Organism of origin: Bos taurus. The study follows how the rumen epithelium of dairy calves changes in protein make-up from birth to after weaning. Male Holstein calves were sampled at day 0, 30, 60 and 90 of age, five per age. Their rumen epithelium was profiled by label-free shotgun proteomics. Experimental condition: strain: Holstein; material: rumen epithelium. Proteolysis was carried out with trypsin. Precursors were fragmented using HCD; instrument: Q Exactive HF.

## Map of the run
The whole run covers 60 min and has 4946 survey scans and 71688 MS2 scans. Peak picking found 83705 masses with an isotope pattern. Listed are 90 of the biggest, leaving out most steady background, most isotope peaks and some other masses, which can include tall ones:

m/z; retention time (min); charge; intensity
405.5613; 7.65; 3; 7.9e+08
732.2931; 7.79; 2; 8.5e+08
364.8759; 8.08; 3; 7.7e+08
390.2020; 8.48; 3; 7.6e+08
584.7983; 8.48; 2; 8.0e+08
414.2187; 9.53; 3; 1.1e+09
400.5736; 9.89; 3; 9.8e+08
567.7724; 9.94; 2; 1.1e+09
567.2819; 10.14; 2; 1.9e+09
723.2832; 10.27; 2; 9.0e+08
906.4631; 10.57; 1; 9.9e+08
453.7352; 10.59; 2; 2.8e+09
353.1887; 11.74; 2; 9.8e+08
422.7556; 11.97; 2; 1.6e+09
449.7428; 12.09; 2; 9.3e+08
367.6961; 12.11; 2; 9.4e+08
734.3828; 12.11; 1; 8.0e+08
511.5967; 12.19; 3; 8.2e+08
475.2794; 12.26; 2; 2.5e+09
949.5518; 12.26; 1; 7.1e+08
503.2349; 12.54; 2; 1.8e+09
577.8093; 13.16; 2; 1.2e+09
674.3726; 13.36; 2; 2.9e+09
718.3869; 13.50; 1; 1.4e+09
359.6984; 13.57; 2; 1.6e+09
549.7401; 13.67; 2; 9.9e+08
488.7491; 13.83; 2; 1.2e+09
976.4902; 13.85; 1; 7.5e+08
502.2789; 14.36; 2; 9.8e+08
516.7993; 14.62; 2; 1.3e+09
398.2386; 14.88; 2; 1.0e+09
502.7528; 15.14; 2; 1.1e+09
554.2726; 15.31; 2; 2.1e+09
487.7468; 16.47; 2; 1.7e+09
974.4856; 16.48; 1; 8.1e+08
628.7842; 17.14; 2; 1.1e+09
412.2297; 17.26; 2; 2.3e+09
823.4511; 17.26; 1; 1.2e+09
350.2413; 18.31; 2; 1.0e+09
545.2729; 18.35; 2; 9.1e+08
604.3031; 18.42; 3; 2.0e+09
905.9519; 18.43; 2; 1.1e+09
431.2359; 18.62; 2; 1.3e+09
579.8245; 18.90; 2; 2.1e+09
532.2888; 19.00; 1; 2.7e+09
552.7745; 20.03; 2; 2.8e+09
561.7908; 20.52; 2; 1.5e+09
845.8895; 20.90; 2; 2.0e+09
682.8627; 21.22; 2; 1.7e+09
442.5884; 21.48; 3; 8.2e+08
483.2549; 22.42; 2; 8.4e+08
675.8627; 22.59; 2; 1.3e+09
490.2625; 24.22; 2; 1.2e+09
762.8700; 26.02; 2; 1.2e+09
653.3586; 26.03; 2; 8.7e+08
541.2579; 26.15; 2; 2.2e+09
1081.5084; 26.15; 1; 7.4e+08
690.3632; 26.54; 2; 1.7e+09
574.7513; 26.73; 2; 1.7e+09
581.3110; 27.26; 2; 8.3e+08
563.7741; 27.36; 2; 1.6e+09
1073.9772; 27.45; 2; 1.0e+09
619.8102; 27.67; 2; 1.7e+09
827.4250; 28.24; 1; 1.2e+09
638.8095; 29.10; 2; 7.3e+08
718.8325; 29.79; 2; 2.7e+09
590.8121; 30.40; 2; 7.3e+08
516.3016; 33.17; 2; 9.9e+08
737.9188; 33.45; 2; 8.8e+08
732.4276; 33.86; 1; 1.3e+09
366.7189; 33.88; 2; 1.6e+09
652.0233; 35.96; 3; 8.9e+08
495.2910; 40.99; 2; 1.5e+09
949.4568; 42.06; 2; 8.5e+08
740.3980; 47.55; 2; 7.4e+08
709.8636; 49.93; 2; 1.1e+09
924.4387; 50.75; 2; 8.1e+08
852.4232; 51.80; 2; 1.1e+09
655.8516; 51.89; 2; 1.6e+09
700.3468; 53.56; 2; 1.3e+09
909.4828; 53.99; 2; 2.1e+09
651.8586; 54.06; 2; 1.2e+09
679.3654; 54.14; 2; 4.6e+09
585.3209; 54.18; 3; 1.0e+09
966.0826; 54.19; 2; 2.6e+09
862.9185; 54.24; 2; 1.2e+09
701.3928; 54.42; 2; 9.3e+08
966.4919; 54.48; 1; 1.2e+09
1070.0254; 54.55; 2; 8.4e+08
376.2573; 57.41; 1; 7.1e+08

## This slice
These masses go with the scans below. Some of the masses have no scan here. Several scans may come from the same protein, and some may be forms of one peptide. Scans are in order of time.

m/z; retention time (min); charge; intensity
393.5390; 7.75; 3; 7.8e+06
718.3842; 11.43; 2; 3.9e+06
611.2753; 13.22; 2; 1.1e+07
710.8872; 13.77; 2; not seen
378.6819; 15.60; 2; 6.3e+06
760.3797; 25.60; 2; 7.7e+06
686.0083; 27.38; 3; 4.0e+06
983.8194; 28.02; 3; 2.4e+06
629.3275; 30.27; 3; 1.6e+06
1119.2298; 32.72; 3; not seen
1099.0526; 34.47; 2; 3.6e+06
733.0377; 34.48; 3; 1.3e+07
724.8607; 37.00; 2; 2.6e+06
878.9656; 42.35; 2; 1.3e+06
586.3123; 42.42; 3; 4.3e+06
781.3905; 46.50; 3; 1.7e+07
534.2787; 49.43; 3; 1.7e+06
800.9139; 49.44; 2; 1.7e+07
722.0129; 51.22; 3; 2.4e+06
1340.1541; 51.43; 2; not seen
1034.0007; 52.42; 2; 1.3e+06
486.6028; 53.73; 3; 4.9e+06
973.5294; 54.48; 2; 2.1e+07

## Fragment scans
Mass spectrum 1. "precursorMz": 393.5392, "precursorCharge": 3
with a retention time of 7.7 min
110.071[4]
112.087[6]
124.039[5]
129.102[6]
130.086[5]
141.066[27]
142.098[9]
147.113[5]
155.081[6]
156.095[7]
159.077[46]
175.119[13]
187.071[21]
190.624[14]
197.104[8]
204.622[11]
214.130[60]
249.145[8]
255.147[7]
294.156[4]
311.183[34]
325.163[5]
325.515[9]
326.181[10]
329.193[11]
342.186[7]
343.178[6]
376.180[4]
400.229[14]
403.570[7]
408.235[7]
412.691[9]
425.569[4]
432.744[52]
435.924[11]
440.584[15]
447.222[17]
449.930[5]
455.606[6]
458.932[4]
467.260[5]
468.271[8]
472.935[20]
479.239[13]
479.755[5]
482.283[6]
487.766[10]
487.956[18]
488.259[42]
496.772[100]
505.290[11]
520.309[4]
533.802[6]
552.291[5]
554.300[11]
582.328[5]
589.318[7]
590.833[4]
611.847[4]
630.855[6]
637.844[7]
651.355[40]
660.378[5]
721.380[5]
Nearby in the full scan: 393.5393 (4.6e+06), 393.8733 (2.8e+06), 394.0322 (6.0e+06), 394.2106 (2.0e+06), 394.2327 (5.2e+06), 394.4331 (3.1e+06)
Putative peptide: GEQGRPGPAGPR
Estimated confidence: high, 99%
Next best: none
Source protein: Collagen alpha-1(VII) chain (COL7A1, A0AAA9TK71)
Labelled peaks:
110.071[4] unassigned
112.087[6] immonium R-NH3
124.039[5] unassigned
129.102[6] unassigned
130.086[5] unassigned
141.066[27] unassigned
142.098[9] unassigned
147.113[5] unassigned
155.081[6] int(PG)
156.095[7] unassigned
159.077[46] a2
175.119[13] y1
187.071[21] b2
190.624[14] unassigned
197.104[8] unassigned
204.622[11] unassigned
214.130[60] int(GR)
249.145[8] y5^2
255.147[7] y2-NH3
294.156[4] unassigned
311.183[34] y3-H2O
325.163[5] unassigned
325.515[9] unassigned
326.181[10] y7^2
329.193[11] y3
342.186[7] int(QGR)
343.178[6] unassigned
376.180[4] unassigned
400.229[14] y4
403.570[7] unassigned
408.235[7] int(RPGP)
412.691[9] unassigned
425.569[4] unassigned
432.744[52] y9^2
435.924[11] unassigned
440.584[15] unassigned
447.222[17] unassigned
449.930[5] unassigned
455.606[6] unassigned
458.932[4] unassigned
467.260[5] unassigned
468.271[8] unassigned
472.935[20] unassigned
479.239[13] unassigned
479.755[5] unassigned
482.283[6] unassigned
487.766[10] unassigned
487.956[18] unassigned
488.259[42] y10-NH3^2
496.772[100] y10^2
505.290[11] unassigned
520.309[4] unassigned
533.802[6] unassigned
552.291[5] y11-H2O^2
554.300[11] y6
582.328[5] unassigned
589.318[7] unassigned
590.833[4] unassigned
611.847[4] unassigned
630.855[6] unassigned
637.844[7] unassigned
651.355[40] y7
660.378[5] unassigned
721.380[5] unassigned

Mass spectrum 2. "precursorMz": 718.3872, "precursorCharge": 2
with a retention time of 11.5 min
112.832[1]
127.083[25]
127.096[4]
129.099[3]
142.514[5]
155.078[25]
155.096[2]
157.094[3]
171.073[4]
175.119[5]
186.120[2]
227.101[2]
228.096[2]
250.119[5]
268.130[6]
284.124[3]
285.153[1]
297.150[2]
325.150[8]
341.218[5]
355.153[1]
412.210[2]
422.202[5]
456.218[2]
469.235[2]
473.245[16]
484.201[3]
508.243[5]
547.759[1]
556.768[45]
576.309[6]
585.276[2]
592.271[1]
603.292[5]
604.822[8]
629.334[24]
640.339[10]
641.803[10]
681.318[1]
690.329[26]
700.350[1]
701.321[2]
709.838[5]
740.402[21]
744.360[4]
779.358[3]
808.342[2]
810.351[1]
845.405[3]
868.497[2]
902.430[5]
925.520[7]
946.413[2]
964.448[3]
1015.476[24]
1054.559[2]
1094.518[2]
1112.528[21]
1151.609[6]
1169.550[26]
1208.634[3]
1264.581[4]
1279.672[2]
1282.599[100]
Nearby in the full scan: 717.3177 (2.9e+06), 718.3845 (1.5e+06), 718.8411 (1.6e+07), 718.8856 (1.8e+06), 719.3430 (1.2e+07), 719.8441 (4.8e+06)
Putative peptide: unidentified

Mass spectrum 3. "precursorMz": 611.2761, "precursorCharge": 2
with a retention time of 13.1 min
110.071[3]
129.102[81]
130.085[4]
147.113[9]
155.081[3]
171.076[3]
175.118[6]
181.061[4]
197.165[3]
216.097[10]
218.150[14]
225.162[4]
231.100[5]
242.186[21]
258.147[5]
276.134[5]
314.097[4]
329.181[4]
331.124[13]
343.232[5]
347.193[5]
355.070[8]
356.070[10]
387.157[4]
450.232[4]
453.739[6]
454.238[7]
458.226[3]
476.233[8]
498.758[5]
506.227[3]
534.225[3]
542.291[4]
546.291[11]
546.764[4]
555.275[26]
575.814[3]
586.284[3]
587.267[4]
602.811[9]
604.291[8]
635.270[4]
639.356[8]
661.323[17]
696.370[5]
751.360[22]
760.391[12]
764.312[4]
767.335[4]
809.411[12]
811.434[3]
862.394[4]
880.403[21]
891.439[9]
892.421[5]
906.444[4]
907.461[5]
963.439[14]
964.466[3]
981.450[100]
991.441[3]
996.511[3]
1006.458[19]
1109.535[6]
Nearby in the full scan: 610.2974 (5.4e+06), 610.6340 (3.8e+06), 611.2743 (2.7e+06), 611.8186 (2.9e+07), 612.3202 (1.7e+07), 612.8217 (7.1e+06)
Putative peptide: SQDMVDTAAQR
Estimated confidence: high, 99%
Next best: none
Source protein: Collagen alpha-1(VII) chain (COL7A1, A0AAA9TK71)
Labelled peaks:
110.071[3] unassigned
129.102[81] unassigned
130.085[4] unassigned
147.113[9] unassigned
155.081[3] unassigned
171.076[3] unassigned
175.118[6] y1
181.061[4] unassigned
197.165[3] unassigned
216.097[10] b2
218.150[14] unassigned
225.162[4] unassigned
231.100[5] unassigned
242.186[21] unassigned
258.147[5] unassigned
276.134[5] unassigned
314.097[4] b3-NH3
329.181[4] unassigned
331.124[13] b3
343.232[5] unassigned
347.193[5] unassigned
355.070[8] unassigned
356.070[10] unassigned
387.157[4] unassigned
450.232[4] unassigned
453.739[6] unassigned
454.238[7] unassigned
458.226[3] unassigned
476.233[8] unassigned
498.758[5] unassigned
506.227[3] unassigned
534.225[3] unassigned
542.291[4] unassigned
546.291[11] unassigned
546.764[4] unassigned
555.275[26] unassigned
575.814[3] unassigned
586.284[3] unassigned
587.267[4] unassigned
602.811[9] unassigned
604.291[8] unassigned
635.270[4] unassigned
639.356[8] unassigned
661.323[17] y6
696.370[5] unassigned
751.360[22] unassigned
760.391[12] y7
764.312[4] unassigned
767.335[4] unassigned
809.411[12] unassigned
811.434[3] unassigned
862.394[4] unassigned
880.403[21] unassigned
891.439[9] y8
892.421[5] unassigned
906.444[4] unassigned
907.461[5] unassigned
963.439[14] unassigned
964.466[3] unassigned
981.450[100] unassigned
991.441[3] unassigned
996.511[3] unassigned
1006.458[19] y9
1109.535[6] unassigned

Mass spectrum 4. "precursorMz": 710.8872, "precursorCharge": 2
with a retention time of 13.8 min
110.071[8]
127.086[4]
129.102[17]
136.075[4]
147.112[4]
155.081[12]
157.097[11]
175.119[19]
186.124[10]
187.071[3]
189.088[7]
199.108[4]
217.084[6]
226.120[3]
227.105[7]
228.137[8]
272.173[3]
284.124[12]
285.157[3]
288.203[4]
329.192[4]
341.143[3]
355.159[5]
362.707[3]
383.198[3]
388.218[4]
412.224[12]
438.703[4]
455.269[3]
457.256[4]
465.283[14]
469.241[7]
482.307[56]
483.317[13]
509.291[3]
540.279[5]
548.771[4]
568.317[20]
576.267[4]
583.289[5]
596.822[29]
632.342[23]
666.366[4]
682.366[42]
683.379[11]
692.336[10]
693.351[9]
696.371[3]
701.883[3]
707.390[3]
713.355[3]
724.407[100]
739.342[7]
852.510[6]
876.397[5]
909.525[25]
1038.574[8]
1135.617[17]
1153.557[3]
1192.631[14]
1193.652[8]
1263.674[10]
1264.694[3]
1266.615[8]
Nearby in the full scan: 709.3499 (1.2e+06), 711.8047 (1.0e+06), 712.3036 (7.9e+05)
Putative peptide: GVAGPEGKPGLQGPR isolated at M+1
Estimated confidence: high, 99%
Next best: none
Source protein: Collagen alpha-1(VII) chain (COL7A1, A0AAA9TK71)
Labelled peaks:
110.071[8] unassigned
127.086[4] int(GP-CO)
129.102[17] a2
136.075[4] unassigned
147.112[4] unassigned
155.081[12] int(GP)
157.097[11] b2
175.119[19] y1
186.124[10] int(GK)
187.071[3] int(EG)
189.088[7] unassigned
199.108[4] int(PE-CO)
217.084[6] unassigned
226.120[3] int(AGP)
227.105[7] int(PE)
228.137[8] b3
272.173[3] y2
284.124[12] int(GPE)
285.157[3] b4
288.203[4] unassigned
329.192[4] y3
341.143[3] int(GPEG)
355.159[5] int(AGPE)
362.707[3] y7^2
383.198[3] unassigned
388.218[4] unassigned
412.224[12] unassigned
438.703[4] unassigned
455.269[3] y9^2
457.256[4] y4
465.283[14] unassigned
469.241[7] unassigned
482.307[56] unassigned
483.317[13] unassigned
509.291[3] unassigned
540.279[5] unassigned
548.771[4] unassigned
568.317[20] y11^2
576.267[4] unassigned
583.289[5] unassigned
596.822[29] y12^2
632.342[23] y13^2
666.366[4] unassigned
682.366[42] unassigned
683.379[11] unassigned
692.336[10] unassigned
693.351[9] unassigned
696.371[3] b8
701.883[3] precursor-NH3^2
707.390[3] y7-NH3
713.355[3] unassigned
724.407[100] y7
739.342[7] unassigned
852.510[6] y8
876.397[5] unassigned
909.525[25] y9
1038.574[8] y10
1135.617[17] y11
1153.557[3] unassigned
1192.631[14] y12
1193.652[8] unassigned
1263.674[10] y13
1264.694[3] unassigned
1266.615[8] unassigned

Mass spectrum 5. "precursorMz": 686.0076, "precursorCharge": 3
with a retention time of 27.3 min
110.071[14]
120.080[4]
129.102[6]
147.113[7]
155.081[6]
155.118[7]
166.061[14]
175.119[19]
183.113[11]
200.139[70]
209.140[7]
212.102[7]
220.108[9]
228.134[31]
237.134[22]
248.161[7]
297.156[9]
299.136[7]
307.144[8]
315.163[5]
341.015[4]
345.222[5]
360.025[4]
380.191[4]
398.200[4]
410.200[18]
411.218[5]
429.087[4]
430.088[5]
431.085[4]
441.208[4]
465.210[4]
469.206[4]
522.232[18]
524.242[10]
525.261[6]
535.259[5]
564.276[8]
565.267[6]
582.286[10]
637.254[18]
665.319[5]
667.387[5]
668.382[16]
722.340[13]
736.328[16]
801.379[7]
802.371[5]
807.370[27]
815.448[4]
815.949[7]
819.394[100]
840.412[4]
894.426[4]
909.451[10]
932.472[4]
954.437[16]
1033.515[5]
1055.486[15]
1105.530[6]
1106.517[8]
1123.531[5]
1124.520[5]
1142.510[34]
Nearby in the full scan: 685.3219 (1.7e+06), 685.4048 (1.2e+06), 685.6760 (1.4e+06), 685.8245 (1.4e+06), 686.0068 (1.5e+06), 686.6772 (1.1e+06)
Putative peptide: GPGQELPGASQTLPGTSSSQR isolated at M+1
Estimated confidence: high, 98%
Next best: none
Source protein: Collagen alpha-1(VII) chain (COL7A1, A0AAA9TK71)
Labelled peaks:
110.071[14] unassigned
120.080[4] unassigned
129.102[6] unassigned
147.113[7] unassigned
155.081[6] b2
155.118[7] unassigned
166.061[14] unassigned
175.119[19] y1
183.113[11] unassigned
200.139[70] unassigned
209.140[7] unassigned
212.102[7] b3
220.108[9] unassigned
228.134[31] unassigned
237.134[22] unassigned
248.161[7] unassigned
297.156[9] unassigned
299.136[7] unassigned
307.144[8] unassigned
315.163[5] unassigned
341.015[4] unassigned
345.222[5] unassigned
360.025[4] unassigned
380.191[4] unassigned
398.200[4] unassigned
410.200[18] y8^2
411.218[5] unassigned
429.087[4] unassigned
430.088[5] unassigned
431.085[4] unassigned
441.208[4] a5
465.210[4] unassigned
469.206[4] b5
522.232[18] unassigned
524.242[10] unassigned
525.261[6] int(PGQEL)
535.259[5] unassigned
564.276[8] y5
565.267[6] b6-NH3
582.286[10] b6
637.254[18] unassigned
665.319[5] y6
667.387[5] unassigned
668.382[16] unassigned
722.340[13] y7
736.328[16] unassigned
801.379[7] y8-H2O
802.371[5] y8-NH3
807.370[27] unassigned
815.448[4] unassigned
815.949[7] unassigned
819.394[100] y8
840.412[4] unassigned
894.426[4] b10
909.451[10] unassigned
932.472[4] y9
954.437[16] unassigned
1033.515[5] y10
1055.486[15] unassigned
1105.530[6] b12-H2O
1106.517[8] b12-NH3
1123.531[5] b12
1124.520[5] unassigned
1142.510[34] unassigned

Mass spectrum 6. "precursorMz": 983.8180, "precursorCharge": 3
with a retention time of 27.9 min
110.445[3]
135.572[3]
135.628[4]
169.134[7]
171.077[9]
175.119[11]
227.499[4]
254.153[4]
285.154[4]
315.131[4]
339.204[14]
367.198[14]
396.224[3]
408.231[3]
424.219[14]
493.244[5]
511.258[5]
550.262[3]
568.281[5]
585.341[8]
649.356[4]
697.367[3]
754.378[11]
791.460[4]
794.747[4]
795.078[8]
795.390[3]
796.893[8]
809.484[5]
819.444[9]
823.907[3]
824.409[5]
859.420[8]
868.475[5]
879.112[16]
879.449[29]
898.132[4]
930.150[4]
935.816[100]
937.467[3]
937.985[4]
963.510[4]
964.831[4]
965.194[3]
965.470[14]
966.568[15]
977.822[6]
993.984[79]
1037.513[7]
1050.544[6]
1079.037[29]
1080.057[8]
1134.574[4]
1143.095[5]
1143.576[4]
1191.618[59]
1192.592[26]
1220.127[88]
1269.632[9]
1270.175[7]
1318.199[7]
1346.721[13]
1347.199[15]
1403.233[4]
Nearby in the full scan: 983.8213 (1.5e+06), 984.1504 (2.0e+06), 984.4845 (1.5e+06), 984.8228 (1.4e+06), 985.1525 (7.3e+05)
Putative peptide: GSP(ox)GPVGPQGLP(ox)GVAGRP(ox)GPEGPEGPP(ox)GPTGR
Estimated confidence: very low, 35%
Next best: none
Source protein: Collagen alpha-1(VII) chain (COL7A1, A0AAA9TK71), if the peptide is right
Labelled peaks:
110.445[3] unassigned
135.572[3] unassigned
135.628[4] unassigned
169.134[7] unassigned
171.077[9] unassigned
175.119[11] y1
227.499[4] unassigned
254.153[4] int(GPV)
285.154[4] unassigned
315.131[4] b4
339.204[14] unassigned
367.198[14] int(P(ox)GPV)
396.224[3] int(PQGL)
408.231[3] unassigned
424.219[14] int(P(ox)GPVG)
493.244[5] b6-H2O
511.258[5] b6
550.262[3] b7-H2O
568.281[5] b7
585.341[8] unassigned
649.356[4] unassigned
697.367[3] y7
754.378[11] y8
791.460[4] unassigned
794.747[4] unassigned
795.078[8] unassigned
795.390[3] y16^2
796.893[8] unassigned
809.484[5] unassigned
819.444[9] unassigned
823.907[3] y17^2
824.409[5] y17^2 iso1
859.420[8] y18^2
868.475[5] unassigned
879.112[16] unassigned
879.449[29] unassigned
898.132[4] unassigned
930.150[4] unassigned
935.816[100] unassigned
937.467[3] y20^2
937.985[4] unassigned
963.510[4] unassigned
964.831[4] unassigned
965.194[3] unassigned
965.470[14] unassigned
966.568[15] unassigned
977.822[6] precursor-H2O^3
993.984[79] y21^2
1037.513[7] y11
1050.544[6] y22^2
1079.037[29] y23^2
1080.057[8] unassigned
1134.574[4] y24-NH3^2
1143.095[5] unassigned
1143.576[4] unassigned
1191.618[59] unassigned
1192.592[26] unassigned
1220.127[88] y26^2
1269.632[9] y27^2
1270.175[7] unassigned
1318.199[7] unassigned
1346.721[13] unassigned
1347.199[15] unassigned
1403.233[4] unassigned

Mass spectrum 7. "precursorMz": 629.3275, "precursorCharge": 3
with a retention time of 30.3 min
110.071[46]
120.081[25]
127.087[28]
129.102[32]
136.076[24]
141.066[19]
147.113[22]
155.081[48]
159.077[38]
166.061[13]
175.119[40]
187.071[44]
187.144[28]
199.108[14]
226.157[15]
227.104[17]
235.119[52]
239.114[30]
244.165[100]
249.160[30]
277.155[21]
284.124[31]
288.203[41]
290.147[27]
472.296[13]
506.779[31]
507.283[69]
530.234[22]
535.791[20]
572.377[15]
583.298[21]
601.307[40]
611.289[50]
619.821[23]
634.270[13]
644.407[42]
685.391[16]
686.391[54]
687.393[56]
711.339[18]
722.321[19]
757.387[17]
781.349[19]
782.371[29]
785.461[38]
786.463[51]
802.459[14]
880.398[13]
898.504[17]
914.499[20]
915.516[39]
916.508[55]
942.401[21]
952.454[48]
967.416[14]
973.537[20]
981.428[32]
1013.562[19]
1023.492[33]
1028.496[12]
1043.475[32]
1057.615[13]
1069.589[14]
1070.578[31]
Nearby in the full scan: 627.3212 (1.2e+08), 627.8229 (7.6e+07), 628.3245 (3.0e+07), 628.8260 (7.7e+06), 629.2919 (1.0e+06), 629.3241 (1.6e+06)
Putative peptide: GGATQQQELGSGQGSVLLR
Estimated confidence: fairly high, 90%
Next best: none
Source protein: Collagen alpha-1(VII) chain (COL7A1, A0AAA9TK71)
Labelled peaks:
110.071[46] unassigned
120.081[25] unassigned
127.087[28] unassigned
129.102[32] unassigned
136.076[24] unassigned
141.066[19] unassigned
147.113[22] unassigned
155.081[48] unassigned
159.077[38] unassigned
166.061[13] unassigned
175.119[40] y1
187.071[44] unassigned
187.144[28] unassigned
199.108[14] unassigned
226.157[15] unassigned
227.104[17] unassigned
235.119[52] unassigned
239.114[30] unassigned
244.165[100] unassigned
249.160[30] unassigned
277.155[21] unassigned
284.124[31] unassigned
288.203[41] y2
290.147[27] unassigned
472.296[13] unassigned
506.779[31] unassigned
507.283[69] unassigned
530.234[22] unassigned
535.791[20] unassigned
572.377[15] unassigned
583.298[21] unassigned
601.307[40] unassigned
611.289[50] unassigned
619.821[23] unassigned
634.270[13] unassigned
644.407[42] y6
685.391[16] unassigned
686.391[54] unassigned
687.393[56] unassigned
711.339[18] unassigned
722.321[19] unassigned
757.387[17] unassigned
781.349[19] unassigned
782.371[29] unassigned
785.461[38] unassigned
786.463[51] unassigned
802.459[14] unassigned
880.398[13] unassigned
898.504[17] y9-H2O
914.499[20] unassigned
915.516[39] unassigned
916.508[55] y9
942.401[21] unassigned
952.454[48] b10-H2O
967.416[14] unassigned
973.537[20] y10
981.428[32] unassigned
1013.562[19] unassigned
1023.492[33] unassigned
1028.496[12] unassigned
1043.475[32] unassigned
1057.615[13] unassigned
1069.589[14] y11-NH3
1070.578[31] unassigned

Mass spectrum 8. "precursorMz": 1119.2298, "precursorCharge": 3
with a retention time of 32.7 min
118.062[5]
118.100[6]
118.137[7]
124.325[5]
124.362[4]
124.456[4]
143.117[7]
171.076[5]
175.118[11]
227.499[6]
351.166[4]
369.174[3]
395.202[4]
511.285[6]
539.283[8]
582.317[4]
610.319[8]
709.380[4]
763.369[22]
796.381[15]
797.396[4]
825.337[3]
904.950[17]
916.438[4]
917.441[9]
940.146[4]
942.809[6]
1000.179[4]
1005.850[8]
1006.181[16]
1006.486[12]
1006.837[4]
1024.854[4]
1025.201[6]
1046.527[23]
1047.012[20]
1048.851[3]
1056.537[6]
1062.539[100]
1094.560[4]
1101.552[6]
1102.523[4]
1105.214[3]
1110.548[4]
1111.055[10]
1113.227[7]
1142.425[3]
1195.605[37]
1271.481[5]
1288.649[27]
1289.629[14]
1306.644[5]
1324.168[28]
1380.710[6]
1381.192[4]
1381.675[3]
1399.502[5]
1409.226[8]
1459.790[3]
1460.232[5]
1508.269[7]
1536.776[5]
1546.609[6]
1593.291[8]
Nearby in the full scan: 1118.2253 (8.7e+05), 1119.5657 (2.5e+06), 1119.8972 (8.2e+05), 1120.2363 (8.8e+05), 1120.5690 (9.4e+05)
Putative peptide: GLP(ox)GPTGLAGEP(ox)GKP(ox)GIP(ox)GLP(ox)GPAGSVGEAGRP(ox)GER
Estimated confidence: very low, 35%
Next best: none
Source protein: Collagen alpha-1(VII) chain (COL7A1, A0AAA9TK71), if the peptide is right
Labelled peaks:
118.062[5] unassigned
118.100[6] unassigned
118.137[7] unassigned
124.325[5] unassigned
124.362[4] unassigned
124.456[4] unassigned
143.117[7] a2
171.076[5] unassigned
175.118[11] y1
227.499[6] unassigned
351.166[4] unassigned
369.174[3] unassigned
395.202[4] unassigned
511.285[6] a6
539.283[8] b6
582.317[4] unassigned
610.319[8] unassigned
709.380[4] b8
763.369[22] y16^2
796.381[15] unassigned
797.396[4] unassigned
825.337[3] unassigned
904.950[17] y19^2
916.438[4] unassigned
917.441[9] unassigned
940.146[4] unassigned
942.809[6] unassigned
1000.179[4] unassigned
1005.850[8] unassigned
1006.181[16] unassigned
1006.486[12] unassigned
1006.837[4] unassigned
1024.854[4] y33^3
1025.201[6] unassigned
1046.527[23] y22^2
1047.012[20] unassigned
1048.851[3] unassigned
1056.537[6] unassigned
1062.539[100] y34^3
1094.560[4] unassigned
1101.552[6] y23-H2O^2
1102.523[4] unassigned
1105.214[3] unassigned
1110.548[4] unassigned
1111.055[10] unassigned
1113.227[7] precursor-H2O^3
1142.425[3] unassigned
1195.605[37] y25^2
1271.481[5] unassigned
1288.649[27] y27^2
1289.629[14] unassigned
1306.644[5] unassigned
1324.168[28] y28^2
1380.710[6] y29^2
1381.192[4] unassigned
1381.675[3] unassigned
1399.502[5] unassigned
1409.226[8] y30^2
1459.790[3] unassigned
1460.232[5] unassigned
1508.269[7] y32^2
1536.776[5] y33^2
1546.609[6] unassigned
1593.291[8] y34^2

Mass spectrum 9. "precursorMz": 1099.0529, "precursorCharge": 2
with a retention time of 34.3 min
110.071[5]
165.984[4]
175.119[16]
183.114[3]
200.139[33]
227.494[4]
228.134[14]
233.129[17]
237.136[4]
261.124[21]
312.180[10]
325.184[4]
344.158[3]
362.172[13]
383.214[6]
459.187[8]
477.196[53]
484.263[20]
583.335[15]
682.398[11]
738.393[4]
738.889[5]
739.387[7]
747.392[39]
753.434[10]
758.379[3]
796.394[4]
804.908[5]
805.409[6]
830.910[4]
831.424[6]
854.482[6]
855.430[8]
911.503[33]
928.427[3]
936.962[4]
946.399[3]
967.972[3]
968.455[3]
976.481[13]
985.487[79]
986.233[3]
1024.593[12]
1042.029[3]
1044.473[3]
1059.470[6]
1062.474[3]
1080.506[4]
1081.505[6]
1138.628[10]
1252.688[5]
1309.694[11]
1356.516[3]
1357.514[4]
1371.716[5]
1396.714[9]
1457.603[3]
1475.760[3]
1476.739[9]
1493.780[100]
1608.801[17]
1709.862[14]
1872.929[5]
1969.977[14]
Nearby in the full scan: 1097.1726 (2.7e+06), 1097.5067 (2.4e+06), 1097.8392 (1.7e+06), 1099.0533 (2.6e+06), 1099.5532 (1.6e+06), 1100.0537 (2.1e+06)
Putative peptide: NIPYTDPSGNNLGTAVVTAHR
Estimated confidence: high, 99%
Next best: none
Source protein: Collagen alpha-1(VII) chain (COL7A1, A0AAA9TK71)
Labelled peaks:
110.071[5] immonium H
165.984[4] unassigned
175.119[16] y1
183.114[3] unassigned
200.139[33] a2
227.494[4] unassigned
228.134[14] b2
233.129[17] int(PY-CO)
237.136[4] unassigned
261.124[21] int(PY)
312.180[10] y2
325.184[4] b3
344.158[3] int(PYT-H2O)
362.172[13] int(PYT)
383.214[6] y3
459.187[8] unassigned
477.196[53] int(PYTD)
484.263[20] y4
583.335[15] y5
682.398[11] y6
738.393[4] y15-H2O^2
738.889[5] y15-H2O^2 iso1
739.387[7] y15-H2O^2 iso2
747.392[39] y15^2
753.434[10] y7
758.379[3] unassigned
796.394[4] y16-NH3^2
804.908[5] y16^2
805.409[6] y16^2 iso1
830.910[4] unassigned
831.424[6] unassigned
854.482[6] y8
855.430[8] y17^2
911.503[33] y9
928.427[3] unassigned
936.962[4] y18^2
946.399[3] unassigned
967.972[3] unassigned
968.455[3] unassigned
976.481[13] y19-H2O^2
985.487[79] y19^2
986.233[3] unassigned
1024.593[12] y10
1042.029[3] y20^2
1044.473[3] unassigned
1059.470[6] b10
1062.474[3] unassigned
1080.506[4] unassigned
1081.505[6] unassigned
1138.628[10] y11
1252.688[5] unassigned
1309.694[11] y13
1356.516[3] unassigned
1357.514[4] unassigned
1371.716[5] unassigned
1396.714[9] y14
1457.603[3] unassigned
1475.760[3] y15-H2O
1476.739[9] y15-NH3
1493.780[100] y15
1608.801[17] y16
1709.862[14] y17
1872.929[5] y18
1969.977[14] y19

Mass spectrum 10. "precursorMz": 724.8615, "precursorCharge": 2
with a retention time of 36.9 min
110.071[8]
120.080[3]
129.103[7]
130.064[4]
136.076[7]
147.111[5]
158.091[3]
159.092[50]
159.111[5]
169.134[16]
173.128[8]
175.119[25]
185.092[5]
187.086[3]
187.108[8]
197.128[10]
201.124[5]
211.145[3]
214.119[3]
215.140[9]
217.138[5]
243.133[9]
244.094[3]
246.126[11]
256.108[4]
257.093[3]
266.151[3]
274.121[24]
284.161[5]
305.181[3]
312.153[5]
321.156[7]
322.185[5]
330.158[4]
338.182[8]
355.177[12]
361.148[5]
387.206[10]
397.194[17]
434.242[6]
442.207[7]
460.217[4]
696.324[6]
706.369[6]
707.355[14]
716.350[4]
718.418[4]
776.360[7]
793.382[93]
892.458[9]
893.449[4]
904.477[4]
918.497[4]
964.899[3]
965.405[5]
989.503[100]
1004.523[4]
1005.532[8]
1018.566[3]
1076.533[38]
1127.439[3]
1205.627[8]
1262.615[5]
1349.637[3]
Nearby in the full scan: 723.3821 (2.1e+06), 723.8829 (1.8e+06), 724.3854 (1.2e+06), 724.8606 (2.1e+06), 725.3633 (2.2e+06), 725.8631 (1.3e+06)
Putative peptide: VSWSPVPGATEYR
Estimated confidence: high, 99%
Next best: none
Source protein: Collagen alpha-1(VII) chain (COL7A1, A0AAA9TK71)
Labelled peaks:
110.071[8] unassigned
120.080[3] unassigned
129.103[7] unassigned
130.064[4] unassigned
136.076[7] immonium Y
147.111[5] unassigned
158.091[3] y1-NH3
159.092[50] immonium W
159.111[5] a2
169.134[16] int(PV-CO)
173.128[8] unassigned
175.119[25] y1
185.092[5] int(SP)
187.086[3] unassigned
187.108[8] b2
197.128[10] int(PV)
201.124[5] unassigned
211.145[3] unassigned
214.119[3] unassigned
215.140[9] unassigned
217.138[5] unassigned
243.133[9] unassigned
244.094[3] unassigned
246.126[11] unassigned
256.108[4] unassigned
257.093[3] unassigned
266.151[3] int(SPV-H2O)
274.121[24] unassigned
284.161[5] int(SPV)
305.181[3] unassigned
312.153[5] unassigned
321.156[7] y2-NH3
322.185[5] unassigned
330.158[4] unassigned
338.182[8] y2
355.177[12] b3-H2O
361.148[5] int(SWS)
387.206[10] unassigned
397.194[17] y7^2
434.242[6] unassigned
442.207[7] b4-H2O
460.217[4] b4
696.324[6] y6
706.369[6] unassigned
707.355[14] unassigned
716.350[4] precursor-NH3^2
718.418[4] unassigned
776.360[7] y7-NH3
793.382[93] y7
892.458[9] y8
893.449[4] unassigned
904.477[4] unassigned
918.497[4] unassigned
964.899[3] unassigned
965.405[5] unassigned
989.503[100] y9
1004.523[4] unassigned
1005.532[8] unassigned
1018.566[3] unassigned
1076.533[38] y10
1127.439[3] unassigned
1205.627[8] unassigned
1262.615[5] y11
1349.637[3] y12

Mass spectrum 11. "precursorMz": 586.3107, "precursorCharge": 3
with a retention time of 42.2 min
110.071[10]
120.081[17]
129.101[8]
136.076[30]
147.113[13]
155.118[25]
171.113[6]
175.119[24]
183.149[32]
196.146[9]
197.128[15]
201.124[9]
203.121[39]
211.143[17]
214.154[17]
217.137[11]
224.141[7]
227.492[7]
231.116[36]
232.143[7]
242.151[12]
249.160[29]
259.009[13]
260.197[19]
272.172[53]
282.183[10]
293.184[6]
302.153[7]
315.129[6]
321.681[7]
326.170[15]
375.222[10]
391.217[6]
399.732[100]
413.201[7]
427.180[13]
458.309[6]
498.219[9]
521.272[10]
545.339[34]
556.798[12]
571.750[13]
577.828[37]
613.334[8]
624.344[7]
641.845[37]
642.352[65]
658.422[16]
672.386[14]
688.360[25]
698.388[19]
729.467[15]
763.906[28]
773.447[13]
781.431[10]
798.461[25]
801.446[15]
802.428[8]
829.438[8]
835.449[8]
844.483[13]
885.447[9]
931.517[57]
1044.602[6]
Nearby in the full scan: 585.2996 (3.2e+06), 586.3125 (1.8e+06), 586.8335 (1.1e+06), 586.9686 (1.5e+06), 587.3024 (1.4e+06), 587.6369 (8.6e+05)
Putative peptide: VMMLGLAGADPEQLRR
Estimated confidence: high, 99%
Next best: none
Source protein: Collagen alpha-1(VII) chain (COL7A1, A0AAA9TK71)
Labelled peaks:
110.071[10] unassigned
120.081[17] unassigned
129.101[8] unassigned
136.076[30] unassigned
147.113[13] unassigned
155.118[25] unassigned
171.113[6] unassigned
175.119[24] y1
183.149[32] unassigned
196.146[9] unassigned
197.128[15] unassigned
201.124[9] unassigned
203.121[39] a2
211.143[17] unassigned
214.154[17] unassigned
217.137[11] unassigned
224.141[7] unassigned
227.492[7] unassigned
231.116[36] b2
232.143[7] unassigned
242.151[12] unassigned
249.160[29] unassigned
259.009[13] unassigned
260.197[19] unassigned
272.172[53] unassigned
282.183[10] unassigned
293.184[6] unassigned
302.153[7] int(MLG)
315.129[6] int(AGAD)
321.681[7] unassigned
326.170[15] unassigned
375.222[10] unassigned
391.217[6] y6-NH3^2
399.732[100] y6^2
413.201[7] unassigned
427.180[13] unassigned
458.309[6] unassigned
498.219[9] unassigned
521.272[10] y9^2
545.339[34] unassigned
556.798[12] y10^2
571.750[13] unassigned
577.828[37] unassigned
613.334[8] y11^2
624.344[7] int(PEQLR)
641.845[37] y12^2
642.352[65] unassigned
658.422[16] unassigned
672.386[14] unassigned
688.360[25] unassigned
698.388[19] y13^2
729.467[15] unassigned
763.906[28] y14^2
773.447[13] unassigned
781.431[10] y6-NH3
798.461[25] y6
801.446[15] unassigned
802.428[8] unassigned
829.438[8] y15^2
835.449[8] unassigned
844.483[13] unassigned
885.447[9] unassigned
931.517[57] unassigned
1044.602[6] unassigned
Apparently also in the isolation window: QLSDAISIIGR (2+, m/z 586.84): 242.151 b2; 458.309 y4; 545.339 y5; 658.422 y6; 844.483 y8; 931.517 y9; 1044.602 y10

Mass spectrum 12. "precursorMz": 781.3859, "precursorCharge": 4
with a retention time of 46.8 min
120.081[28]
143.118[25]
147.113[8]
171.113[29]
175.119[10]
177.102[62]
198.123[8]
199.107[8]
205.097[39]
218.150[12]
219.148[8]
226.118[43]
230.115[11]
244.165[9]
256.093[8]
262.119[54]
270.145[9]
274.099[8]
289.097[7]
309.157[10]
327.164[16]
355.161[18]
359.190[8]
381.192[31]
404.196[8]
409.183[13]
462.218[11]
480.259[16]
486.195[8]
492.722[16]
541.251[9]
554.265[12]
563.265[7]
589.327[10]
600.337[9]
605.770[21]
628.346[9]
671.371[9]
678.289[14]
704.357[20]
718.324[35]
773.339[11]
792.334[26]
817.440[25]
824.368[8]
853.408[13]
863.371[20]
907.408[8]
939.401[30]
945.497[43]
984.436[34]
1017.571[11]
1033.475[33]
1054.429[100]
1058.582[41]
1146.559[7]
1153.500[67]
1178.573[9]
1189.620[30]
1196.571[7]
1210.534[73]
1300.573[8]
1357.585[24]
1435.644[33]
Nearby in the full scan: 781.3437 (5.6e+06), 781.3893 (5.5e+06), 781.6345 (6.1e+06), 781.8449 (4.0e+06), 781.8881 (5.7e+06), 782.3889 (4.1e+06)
Putative peptide: AVSSLAAALC(cam)QTALTTQPQPEPC(cam)SVHC(cam)PK
Estimated confidence: fairly high, 90%
Next best: none
Source protein: Collagen alpha-1(VII) chain (COL7A1, A0AAA9TK71)
Labelled peaks:
120.081[28] unassigned
143.118[25] a2
147.113[8] y1
171.113[29] b2
175.119[10] unassigned
177.102[62] unassigned
198.123[8] unassigned
199.107[8] unassigned
205.097[39] unassigned
218.150[12] unassigned
219.148[8] unassigned
226.118[43] unassigned
230.115[11] unassigned
244.165[9] y2
256.093[8] unassigned
262.119[54] unassigned
270.145[9] unassigned
274.099[8] unassigned
289.097[7] unassigned
309.157[10] unassigned
327.164[16] b4-H2O
355.161[18] int(QPE)
359.190[8] int(SSLA)
381.192[31] unassigned
404.196[8] y3
409.183[13] unassigned
462.218[11] unassigned
480.259[16] unassigned
486.195[8] unassigned
492.722[16] y8^2
541.251[9] y4
554.265[12] unassigned
563.265[7] unassigned
589.327[10] unassigned
600.337[9] b7
605.770[21] y10^2
628.346[9] unassigned
671.371[9] b8
678.289[14] unassigned
704.357[20] unassigned
718.324[35] y12^2
773.339[11] unassigned
792.334[26] unassigned
817.440[25] unassigned
824.368[8] y14-NH3^2
853.408[13] unassigned
863.371[20] unassigned
907.408[8] unassigned
939.401[30] unassigned
945.497[43] unassigned
984.436[34] y8
1017.571[11] unassigned
1033.475[33] unassigned
1054.429[100] unassigned
1058.582[41] unassigned
1146.559[7] unassigned
1153.500[67] unassigned
1178.573[9] unassigned
1189.620[30] unassigned
1196.571[7] unassigned
1210.534[73] y10
1300.573[8] unassigned
1357.585[24] unassigned
1435.644[33] y12
Apparently also in the isolation window: GFGFVDFNSEEDAK (2+, m/z 781.34): 205.097 b2; 218.150 y2; 262.119 b3; 409.183 b4; 462.218 y4; 678.289 y6; 792.334 y7; 939.401 y8; 1054.429 y9; 1153.500 y10; 1300.573 y11; 1357.585 y12

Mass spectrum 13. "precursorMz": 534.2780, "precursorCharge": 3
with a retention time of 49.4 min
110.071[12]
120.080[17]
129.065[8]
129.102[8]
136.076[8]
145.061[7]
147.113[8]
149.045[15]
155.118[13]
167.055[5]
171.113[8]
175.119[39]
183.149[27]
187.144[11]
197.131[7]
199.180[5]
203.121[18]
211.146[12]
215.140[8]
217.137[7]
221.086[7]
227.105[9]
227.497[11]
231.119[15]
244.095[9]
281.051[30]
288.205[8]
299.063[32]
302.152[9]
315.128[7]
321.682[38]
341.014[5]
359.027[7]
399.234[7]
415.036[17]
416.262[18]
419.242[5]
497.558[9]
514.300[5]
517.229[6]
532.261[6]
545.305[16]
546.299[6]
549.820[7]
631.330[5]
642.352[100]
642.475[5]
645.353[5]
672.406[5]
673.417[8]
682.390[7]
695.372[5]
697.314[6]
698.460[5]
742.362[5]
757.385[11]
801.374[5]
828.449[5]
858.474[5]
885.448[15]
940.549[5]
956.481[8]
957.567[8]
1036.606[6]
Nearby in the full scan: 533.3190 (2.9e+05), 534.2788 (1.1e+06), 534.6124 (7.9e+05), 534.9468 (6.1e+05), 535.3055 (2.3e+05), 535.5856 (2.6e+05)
Against scan 11, this peptide measures about 156.10 Da lighter. The peaks in common include scan 11's b2 and y1. Shifted by that mass, divided by the ion's charge: that scan's y6 to 642.352 (y5 here), y6^2 to 321.682 (y5^2 here).
Putative peptide: VMMLGLAGADPEQLR
Estimated confidence: high, 99%
Next best: none
Source protein: Collagen alpha-1(VII) chain (COL7A1, A0AAA9TK71)
Labelled peaks:
110.071[12] unassigned
120.080[17] unassigned
129.065[8] int(AG)
129.102[8] unassigned
136.076[8] unassigned
145.061[7] unassigned
147.113[8] unassigned
149.045[15] unassigned
155.118[13] unassigned
167.055[5] unassigned
171.113[8] int(LG)
175.119[39] y1
183.149[27] unassigned
187.144[11] unassigned
197.131[7] unassigned
199.180[5] unassigned
203.121[18] a2
211.146[12] unassigned
215.140[8] unassigned
217.137[7] unassigned
221.086[7] unassigned
227.105[9] int(PE)
227.497[11] unassigned
231.119[15] b2
244.095[9] int(GAD)
281.051[30] unassigned
288.205[8] y2
299.063[32] unassigned
302.152[9] int(MLG)
315.128[7] int(AGAD)
321.682[38] y5^2
341.014[5] unassigned
359.027[7] unassigned
399.234[7] y3-NH3
415.036[17] unassigned
416.262[18] y3
419.242[5] unassigned
497.558[9] unassigned
514.300[5] unassigned
517.229[6] unassigned
532.261[6] b5
545.305[16] y4
546.299[6] unassigned
549.820[7] unassigned
631.330[5] unassigned
642.352[100] y5
642.475[5] unassigned
645.353[5] b6
672.406[5] unassigned
673.417[8] unassigned
682.390[7] unassigned
695.372[5] unassigned
697.314[6] unassigned
698.460[5] unassigned
742.362[5] y14-H2O^2
757.385[11] y6
801.374[5] unassigned
828.449[5] unassigned
858.474[5] unassigned
885.448[15] y8
940.549[5] unassigned
956.481[8] y9
957.567[8] unassigned
1036.606[6] unassigned

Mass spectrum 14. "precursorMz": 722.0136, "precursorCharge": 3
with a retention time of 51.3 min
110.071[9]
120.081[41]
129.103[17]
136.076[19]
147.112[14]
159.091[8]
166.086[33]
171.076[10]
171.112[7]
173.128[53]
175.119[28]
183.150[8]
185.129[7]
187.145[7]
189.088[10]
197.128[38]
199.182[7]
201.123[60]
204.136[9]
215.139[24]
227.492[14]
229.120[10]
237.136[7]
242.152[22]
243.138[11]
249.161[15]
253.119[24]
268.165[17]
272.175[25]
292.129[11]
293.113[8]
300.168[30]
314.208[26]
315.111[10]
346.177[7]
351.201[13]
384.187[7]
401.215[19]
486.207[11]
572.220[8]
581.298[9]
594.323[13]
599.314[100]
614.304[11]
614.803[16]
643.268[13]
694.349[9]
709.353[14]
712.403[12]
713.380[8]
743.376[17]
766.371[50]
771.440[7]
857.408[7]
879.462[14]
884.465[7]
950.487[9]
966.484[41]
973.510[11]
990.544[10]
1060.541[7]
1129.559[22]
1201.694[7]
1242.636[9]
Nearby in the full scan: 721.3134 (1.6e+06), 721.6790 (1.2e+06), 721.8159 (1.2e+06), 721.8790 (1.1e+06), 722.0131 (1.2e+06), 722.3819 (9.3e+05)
Putative peptide: EIVETWEESSGGFLPTPER isolated at M+1
Estimated confidence: fairly high, 90%
Next best: none
Source protein: Collagen alpha-1(VII) chain (COL7A1, A0AAA9TK71)
Labelled peaks:
110.071[9] unassigned
120.081[41] immonium F
129.103[17] unassigned
136.076[19] unassigned
147.112[14] unassigned
159.091[8] immonium W
166.086[33] unassigned
171.076[10] unassigned
171.112[7] unassigned
173.128[53] unassigned
175.119[28] y1
183.150[8] unassigned
185.129[7] unassigned
187.145[7] unassigned
189.088[10] unassigned
197.128[38] unassigned
199.182[7] unassigned
201.123[60] unassigned
204.136[9] unassigned
215.139[24] a2
227.492[14] unassigned
229.120[10] unassigned
237.136[7] unassigned
242.152[22] unassigned
243.138[11] unassigned
249.161[15] unassigned
253.119[24] unassigned
268.165[17] unassigned
272.175[25] unassigned
292.129[11] unassigned
293.113[8] unassigned
300.168[30] unassigned
314.208[26] a3
315.111[10] unassigned
346.177[7] unassigned
351.201[13] unassigned
384.187[7] y3-NH3
401.215[19] y3
486.207[11] unassigned
572.220[8] unassigned
581.298[9] y5-H2O
594.323[13] unassigned
599.314[100] y5
614.304[11] unassigned
614.803[16] unassigned
643.268[13] unassigned
694.349[9] unassigned
709.353[14] unassigned
712.403[12] y6
713.380[8] unassigned
743.376[17] unassigned
766.371[50] unassigned
771.440[7] unassigned
857.408[7] unassigned
879.462[14] unassigned
884.465[7] unassigned
950.487[9] unassigned
966.484[41] unassigned
973.510[11] y9
990.544[10] unassigned
1060.541[7] y10
1129.559[22] y11-H2O
1201.694[7] unassigned
1242.636[9] unassigned

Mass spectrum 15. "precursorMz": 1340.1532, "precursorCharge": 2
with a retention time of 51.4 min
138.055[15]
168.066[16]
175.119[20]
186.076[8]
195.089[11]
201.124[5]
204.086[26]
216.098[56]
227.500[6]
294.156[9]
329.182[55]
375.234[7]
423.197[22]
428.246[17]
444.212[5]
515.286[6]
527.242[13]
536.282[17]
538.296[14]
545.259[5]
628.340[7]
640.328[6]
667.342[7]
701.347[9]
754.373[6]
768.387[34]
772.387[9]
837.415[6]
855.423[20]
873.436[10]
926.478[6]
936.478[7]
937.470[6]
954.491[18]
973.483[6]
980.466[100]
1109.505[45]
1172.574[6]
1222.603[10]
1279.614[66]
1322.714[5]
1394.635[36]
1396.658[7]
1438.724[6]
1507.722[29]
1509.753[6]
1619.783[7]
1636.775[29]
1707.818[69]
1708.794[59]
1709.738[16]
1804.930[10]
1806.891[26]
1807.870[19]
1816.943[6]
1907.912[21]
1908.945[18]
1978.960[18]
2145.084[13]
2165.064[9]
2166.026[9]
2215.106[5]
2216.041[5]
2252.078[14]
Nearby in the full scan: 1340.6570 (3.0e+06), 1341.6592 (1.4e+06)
Putative peptide: SQLVSGEATVAELDGLEPDTEYTVR
Estimated confidence: high, 99%
Next best: none
Source protein: Collagen alpha-1(VII) chain (COL7A1, A0AAA9TK71)
Labelled peaks:
138.055[15] unassigned
168.066[16] unassigned
175.119[20] y1
186.076[8] unassigned
195.089[11] unassigned
201.124[5] int(TV)
204.086[26] unassigned
216.098[56] b2
227.500[6] unassigned
294.156[9] unassigned
329.182[55] b3
375.234[7] y3
423.197[22] unassigned
428.246[17] b4
444.212[5] unassigned
515.286[6] b5
527.242[13] unassigned
536.282[17] unassigned
538.296[14] y4
545.259[5] unassigned
628.340[7] unassigned
640.328[6] unassigned
667.342[7] y5
701.347[9] b7
754.373[6] y13^2
768.387[34] y6
772.387[9] b8
837.415[6] unassigned
855.423[20] b9-H2O
873.436[10] b9
926.478[6] unassigned
936.478[7] unassigned
937.470[6] unassigned
954.491[18] b10-H2O
973.483[6] unassigned
980.466[100] y8
1109.505[45] y9
1172.574[6] b12
1222.603[10] y10
1279.614[66] y11
1322.714[5] unassigned
1394.635[36] y12
1396.658[7] unassigned
1438.724[6] unassigned
1507.722[29] y13
1509.753[6] unassigned
1619.783[7] unassigned
1636.775[29] y14
1707.818[69] y15
1708.794[59] unassigned
1709.738[16] unassigned
1804.930[10] unassigned
1806.891[26] y16
1807.870[19] unassigned
1816.943[6] unassigned
1907.912[21] y17
1908.945[18] unassigned
1978.960[18] y18
2145.084[13] unassigned
2165.064[9] y20
2166.026[9] unassigned
2215.106[5] unassigned
2216.041[5] unassigned
2252.078[14] y21

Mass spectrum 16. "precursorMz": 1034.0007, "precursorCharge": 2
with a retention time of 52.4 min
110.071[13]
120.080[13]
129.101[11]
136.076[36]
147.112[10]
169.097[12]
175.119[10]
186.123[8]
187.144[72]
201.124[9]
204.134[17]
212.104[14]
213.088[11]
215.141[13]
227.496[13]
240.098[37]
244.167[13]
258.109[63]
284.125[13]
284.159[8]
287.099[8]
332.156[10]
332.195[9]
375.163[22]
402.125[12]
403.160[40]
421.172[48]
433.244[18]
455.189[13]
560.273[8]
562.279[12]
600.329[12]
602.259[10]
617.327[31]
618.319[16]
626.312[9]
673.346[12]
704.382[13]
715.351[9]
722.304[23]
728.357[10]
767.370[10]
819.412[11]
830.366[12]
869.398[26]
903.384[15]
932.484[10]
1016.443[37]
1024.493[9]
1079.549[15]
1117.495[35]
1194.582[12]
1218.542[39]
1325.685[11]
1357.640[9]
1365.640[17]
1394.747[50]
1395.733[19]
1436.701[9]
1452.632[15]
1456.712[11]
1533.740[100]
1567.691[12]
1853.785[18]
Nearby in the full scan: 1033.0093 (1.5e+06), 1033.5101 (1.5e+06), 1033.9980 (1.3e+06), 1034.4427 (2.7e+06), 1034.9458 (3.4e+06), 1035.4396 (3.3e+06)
Putative peptide: EQYIPNQDFLDSDLLEK
Estimated confidence: high, 99%
Next best: none
Source protein: Arylamine N-acetyltransferase 1 (NAT1, Q1JPA6)
Labelled peaks:
110.071[13] unassigned
120.080[13] immonium F
129.101[11] y1-H2O
136.076[36] immonium Y
147.112[10] y1
169.097[12] unassigned
175.119[10] unassigned
186.123[8] unassigned
187.144[72] unassigned
201.124[9] unassigned
204.134[17] unassigned
212.104[14] unassigned
213.088[11] unassigned
215.141[13] unassigned
227.496[13] unassigned
240.098[37] b2-H2O
244.167[13] unassigned
258.109[63] b2
284.125[13] unassigned
284.159[8] unassigned
287.099[8] unassigned
332.156[10] unassigned
332.195[9] unassigned
375.163[22] unassigned
402.125[12] unassigned
403.160[40] b3-H2O
421.172[48] b3
433.244[18] unassigned
455.189[13] int(PNQD)
560.273[8] unassigned
562.279[12] unassigned
600.329[12] y5-NH3
602.259[10] int(PNQDF)
617.327[31] unassigned
618.319[16] unassigned
626.312[9] unassigned
673.346[12] unassigned
704.382[13] y6
715.351[9] unassigned
722.304[23] unassigned
728.357[10] unassigned
767.370[10] y13^2
819.412[11] y7
830.366[12] unassigned
869.398[26] unassigned
903.384[15] unassigned
932.484[10] y8
1016.443[37] unassigned
1024.493[9] unassigned
1079.549[15] y9
1117.495[35] b9-H2O
1194.582[12] y10
1218.542[39] unassigned
1325.685[11] unassigned
1357.640[9] unassigned
1365.640[17] unassigned
1394.747[50] unassigned
1395.733[19] unassigned
1436.701[9] y12
1452.632[15] unassigned
1456.712[11] unassigned
1533.740[100] y13
1567.691[12] unassigned
1853.785[18] unassigned

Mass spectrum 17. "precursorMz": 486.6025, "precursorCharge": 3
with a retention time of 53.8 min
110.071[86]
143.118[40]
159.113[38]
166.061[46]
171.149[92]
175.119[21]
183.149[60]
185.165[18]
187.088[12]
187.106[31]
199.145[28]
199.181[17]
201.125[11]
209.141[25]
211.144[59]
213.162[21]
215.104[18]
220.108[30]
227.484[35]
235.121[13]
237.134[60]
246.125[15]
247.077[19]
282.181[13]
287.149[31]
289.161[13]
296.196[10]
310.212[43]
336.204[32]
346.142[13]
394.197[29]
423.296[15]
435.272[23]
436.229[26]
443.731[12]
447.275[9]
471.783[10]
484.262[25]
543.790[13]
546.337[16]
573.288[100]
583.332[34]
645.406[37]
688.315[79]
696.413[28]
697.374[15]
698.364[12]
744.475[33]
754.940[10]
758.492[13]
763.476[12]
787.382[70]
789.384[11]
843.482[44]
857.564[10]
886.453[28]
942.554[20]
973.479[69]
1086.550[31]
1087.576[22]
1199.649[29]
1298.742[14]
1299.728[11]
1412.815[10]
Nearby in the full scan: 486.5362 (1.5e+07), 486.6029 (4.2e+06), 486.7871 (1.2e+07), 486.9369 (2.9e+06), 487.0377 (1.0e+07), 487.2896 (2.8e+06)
Putative peptide: GLMDVVFLVHATR
Estimated confidence: high, 99%
Next best: none
Source protein: Collagen alpha-1(VII) chain (COL7A1, A0AAA9TK71)
Labelled peaks:
110.071[86] immonium H
143.118[40] a2
159.113[38] unassigned
166.061[46] unassigned
171.149[92] unassigned
175.119[21] y1
183.149[60] unassigned
185.165[18] unassigned
187.088[12] unassigned
187.106[31] unassigned
199.145[28] unassigned
199.181[17] unassigned
201.125[11] unassigned
209.141[25] unassigned
211.144[59] unassigned
213.162[21] unassigned
215.104[18] unassigned
220.108[30] unassigned
227.484[35] unassigned
235.121[13] unassigned
237.134[60] unassigned
246.125[15] unassigned
247.077[19] unassigned
282.181[13] unassigned
287.149[31] unassigned
289.161[13] unassigned
296.196[10] unassigned
310.212[43] unassigned
336.204[32] unassigned
346.142[13] unassigned
394.197[29] unassigned
423.296[15] unassigned
435.272[23] unassigned
436.229[26] unassigned
443.731[12] unassigned
447.275[9] unassigned
471.783[10] y8^2
484.262[25] y4
543.790[13] unassigned
546.337[16] unassigned
573.288[100] unassigned
583.332[34] y5
645.406[37] unassigned
688.315[79] unassigned
696.413[28] y6
697.374[15] unassigned
698.364[12] unassigned
744.475[33] unassigned
754.940[10] unassigned
758.492[13] unassigned
763.476[12] unassigned
787.382[70] unassigned
789.384[11] unassigned
843.482[44] y7
857.564[10] unassigned
886.453[28] unassigned
942.554[20] y8
973.479[69] unassigned
1086.550[31] unassigned
1087.576[22] unassigned
1199.649[29] unassigned
1298.742[14] unassigned
1299.728[11] unassigned
1412.815[10] unassigned
Apparently also in the isolation window: VVVHPLVLLSVVDHFNR (4+, m/z 486.54): 199.145 b2; 289.161 y2; 435.272 b4; 436.229 y3; 573.288 y4; 645.406 b6; 688.315 y5; 744.475 b7; 787.382 y6; 857.564 b8; 886.453 y7; 973.479 y8; 1199.649 y10

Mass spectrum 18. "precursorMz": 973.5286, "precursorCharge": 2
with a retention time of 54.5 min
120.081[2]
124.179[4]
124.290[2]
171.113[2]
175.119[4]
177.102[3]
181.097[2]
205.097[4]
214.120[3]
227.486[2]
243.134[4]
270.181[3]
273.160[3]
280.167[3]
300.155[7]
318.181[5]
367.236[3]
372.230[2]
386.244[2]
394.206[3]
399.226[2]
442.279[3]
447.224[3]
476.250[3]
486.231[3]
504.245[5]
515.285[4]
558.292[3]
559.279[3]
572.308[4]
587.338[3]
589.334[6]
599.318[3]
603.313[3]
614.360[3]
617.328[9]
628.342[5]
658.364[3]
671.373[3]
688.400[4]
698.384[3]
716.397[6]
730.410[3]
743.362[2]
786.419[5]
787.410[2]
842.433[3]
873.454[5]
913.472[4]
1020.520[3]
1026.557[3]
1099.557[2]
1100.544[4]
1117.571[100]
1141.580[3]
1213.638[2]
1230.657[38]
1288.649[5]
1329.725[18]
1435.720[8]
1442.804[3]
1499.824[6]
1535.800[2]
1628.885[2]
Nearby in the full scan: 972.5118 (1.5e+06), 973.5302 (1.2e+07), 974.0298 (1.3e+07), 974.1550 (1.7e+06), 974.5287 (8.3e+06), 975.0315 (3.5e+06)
Putative peptide: GFLEGLVLPFSGAAGAQGVR
Estimated confidence: high, 99%
Next best: none
Source protein: Collagen alpha-1(VII) chain (COL7A1, A0AAA9TK71)
Labelled peaks:
120.081[2] immonium F
124.179[4] unassigned
124.290[2] unassigned
171.113[2] int(GL)
175.119[4] y1
177.102[3] a2
181.097[2] unassigned
205.097[4] b2
214.120[3] unassigned
227.486[2] unassigned
243.134[4] int(LE)
270.181[3] int(GLV)
273.160[3] unassigned
280.167[3] unassigned
300.155[7] int(LEG)
318.181[5] b3
367.236[3] unassigned
372.230[2] unassigned
386.244[2] unassigned
394.206[3] unassigned
399.226[2] int(EGLV)
442.279[3] unassigned
447.224[3] b4
476.250[3] a5
486.231[3] b5-H2O
504.245[5] b5
515.285[4] unassigned
558.292[3] unassigned
559.279[3] unassigned
572.308[4] unassigned
587.338[3] unassigned
589.334[6] a6
599.318[3] b6-H2O
603.313[3] unassigned
614.360[3] unassigned
617.328[9] b6
628.342[5] unassigned
658.364[3] y7
671.373[3] unassigned
688.400[4] a7
698.384[3] b7-H2O
716.397[6] b7
730.410[3] unassigned
743.362[2] unassigned
786.419[5] y9
787.410[2] unassigned
842.433[3] unassigned
873.454[5] y10
913.472[4] unassigned
1020.520[3] y11
1026.557[3] unassigned
1099.557[2] y12-H2O
1100.544[4] y12-NH3
1117.571[100] y12
1141.580[3] unassigned
1213.638[2] y13-NH3
1230.657[38] y13
1288.649[5] unassigned
1329.725[18] y14
1435.720[8] unassigned
1442.804[3] y15
1499.824[6] y16
1535.800[2] unassigned
1628.885[2] y17
Apparently also in the isolation window: VNPTVFFDIAVDGEPLGR (2+, m/z 973.50): 214.120 b2; 442.279 y4; 628.342 y6; 743.362 y7; 842.433 y8; 913.472 y9; 1026.557 y10; 1141.580 y11; 1288.649 y12; 1435.720 y13

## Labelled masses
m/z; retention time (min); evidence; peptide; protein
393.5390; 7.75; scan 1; GEQGRPGPAGPR; COL7A1
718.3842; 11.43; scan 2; unknown; -
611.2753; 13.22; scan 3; SQDMVDTAAQR; COL7A1
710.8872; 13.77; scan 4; GVAGPEGKPGLQGPR isolated at M+1; COL7A1
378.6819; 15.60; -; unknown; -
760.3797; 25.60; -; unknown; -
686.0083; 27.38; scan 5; GPGQELPGASQTLPGTSSSQR isolated at M+1; COL7A1
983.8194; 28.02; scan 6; GSP(ox)GPVGPQGLP(ox)GVAGRP(ox)GPEGPEGPP(ox)GPTGR (only a guess); COL7A1, if the peptide is right
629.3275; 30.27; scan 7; GGATQQQELGSGQGSVLLR; COL7A1
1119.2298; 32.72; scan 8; GLP(ox)GPTGLAGEP(ox)GKP(ox)GIP(ox)GLP(ox)GPAGSVGEAGRP(ox)GER (only a guess); COL7A1, if the peptide is right
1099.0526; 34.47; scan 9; NIPYTDPSGNNLGTAVVTAHR; COL7A1
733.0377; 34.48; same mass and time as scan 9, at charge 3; NIPYTDPSGNNLGTAVVTAHR; COL7A1
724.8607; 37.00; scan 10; VSWSPVPGATEYR; COL7A1
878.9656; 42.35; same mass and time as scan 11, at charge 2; VMMLGLAGADPEQLRR; COL7A1
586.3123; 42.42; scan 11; VMMLGLAGADPEQLRR; COL7A1
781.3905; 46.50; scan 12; AVSSLAAALC(cam)QTALTTQPQPEPC(cam)SVHC(cam)PK; COL7A1
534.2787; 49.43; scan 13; VMMLGLAGADPEQLR; COL7A1
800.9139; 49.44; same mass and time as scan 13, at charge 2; VMMLGLAGADPEQLR; COL7A1
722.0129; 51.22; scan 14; EIVETWEESSGGFLPTPER isolated at M+1; COL7A1
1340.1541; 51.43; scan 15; SQLVSGEATVAELDGLEPDTEYTVR; COL7A1
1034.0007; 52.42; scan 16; EQYIPNQDFLDSDLLEK; NAT1
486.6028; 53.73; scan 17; GLMDVVFLVHATR; COL7A1
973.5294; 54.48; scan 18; GFLEGLVLPFSGAAGAQGVR; COL7A1

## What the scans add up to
- Scans 1, 3, 4, 5, 7, 9, 10, 11, 12, 13, 14, 15, 17 and 18: 14 peptides of Collagen alpha-1(VII) chain (COL7A1, A0AAA9TK71). These scans cover residues 59-78, 152-162, 364-382, 523-535, 725-749, 991-1011, 1048-1060, 1120-1140, 1184-1199, 1222-1250, 1948-1966, 2146-2160 and 2753-2764 of its 2930 residues. Scans 6 and 8 may belong here too.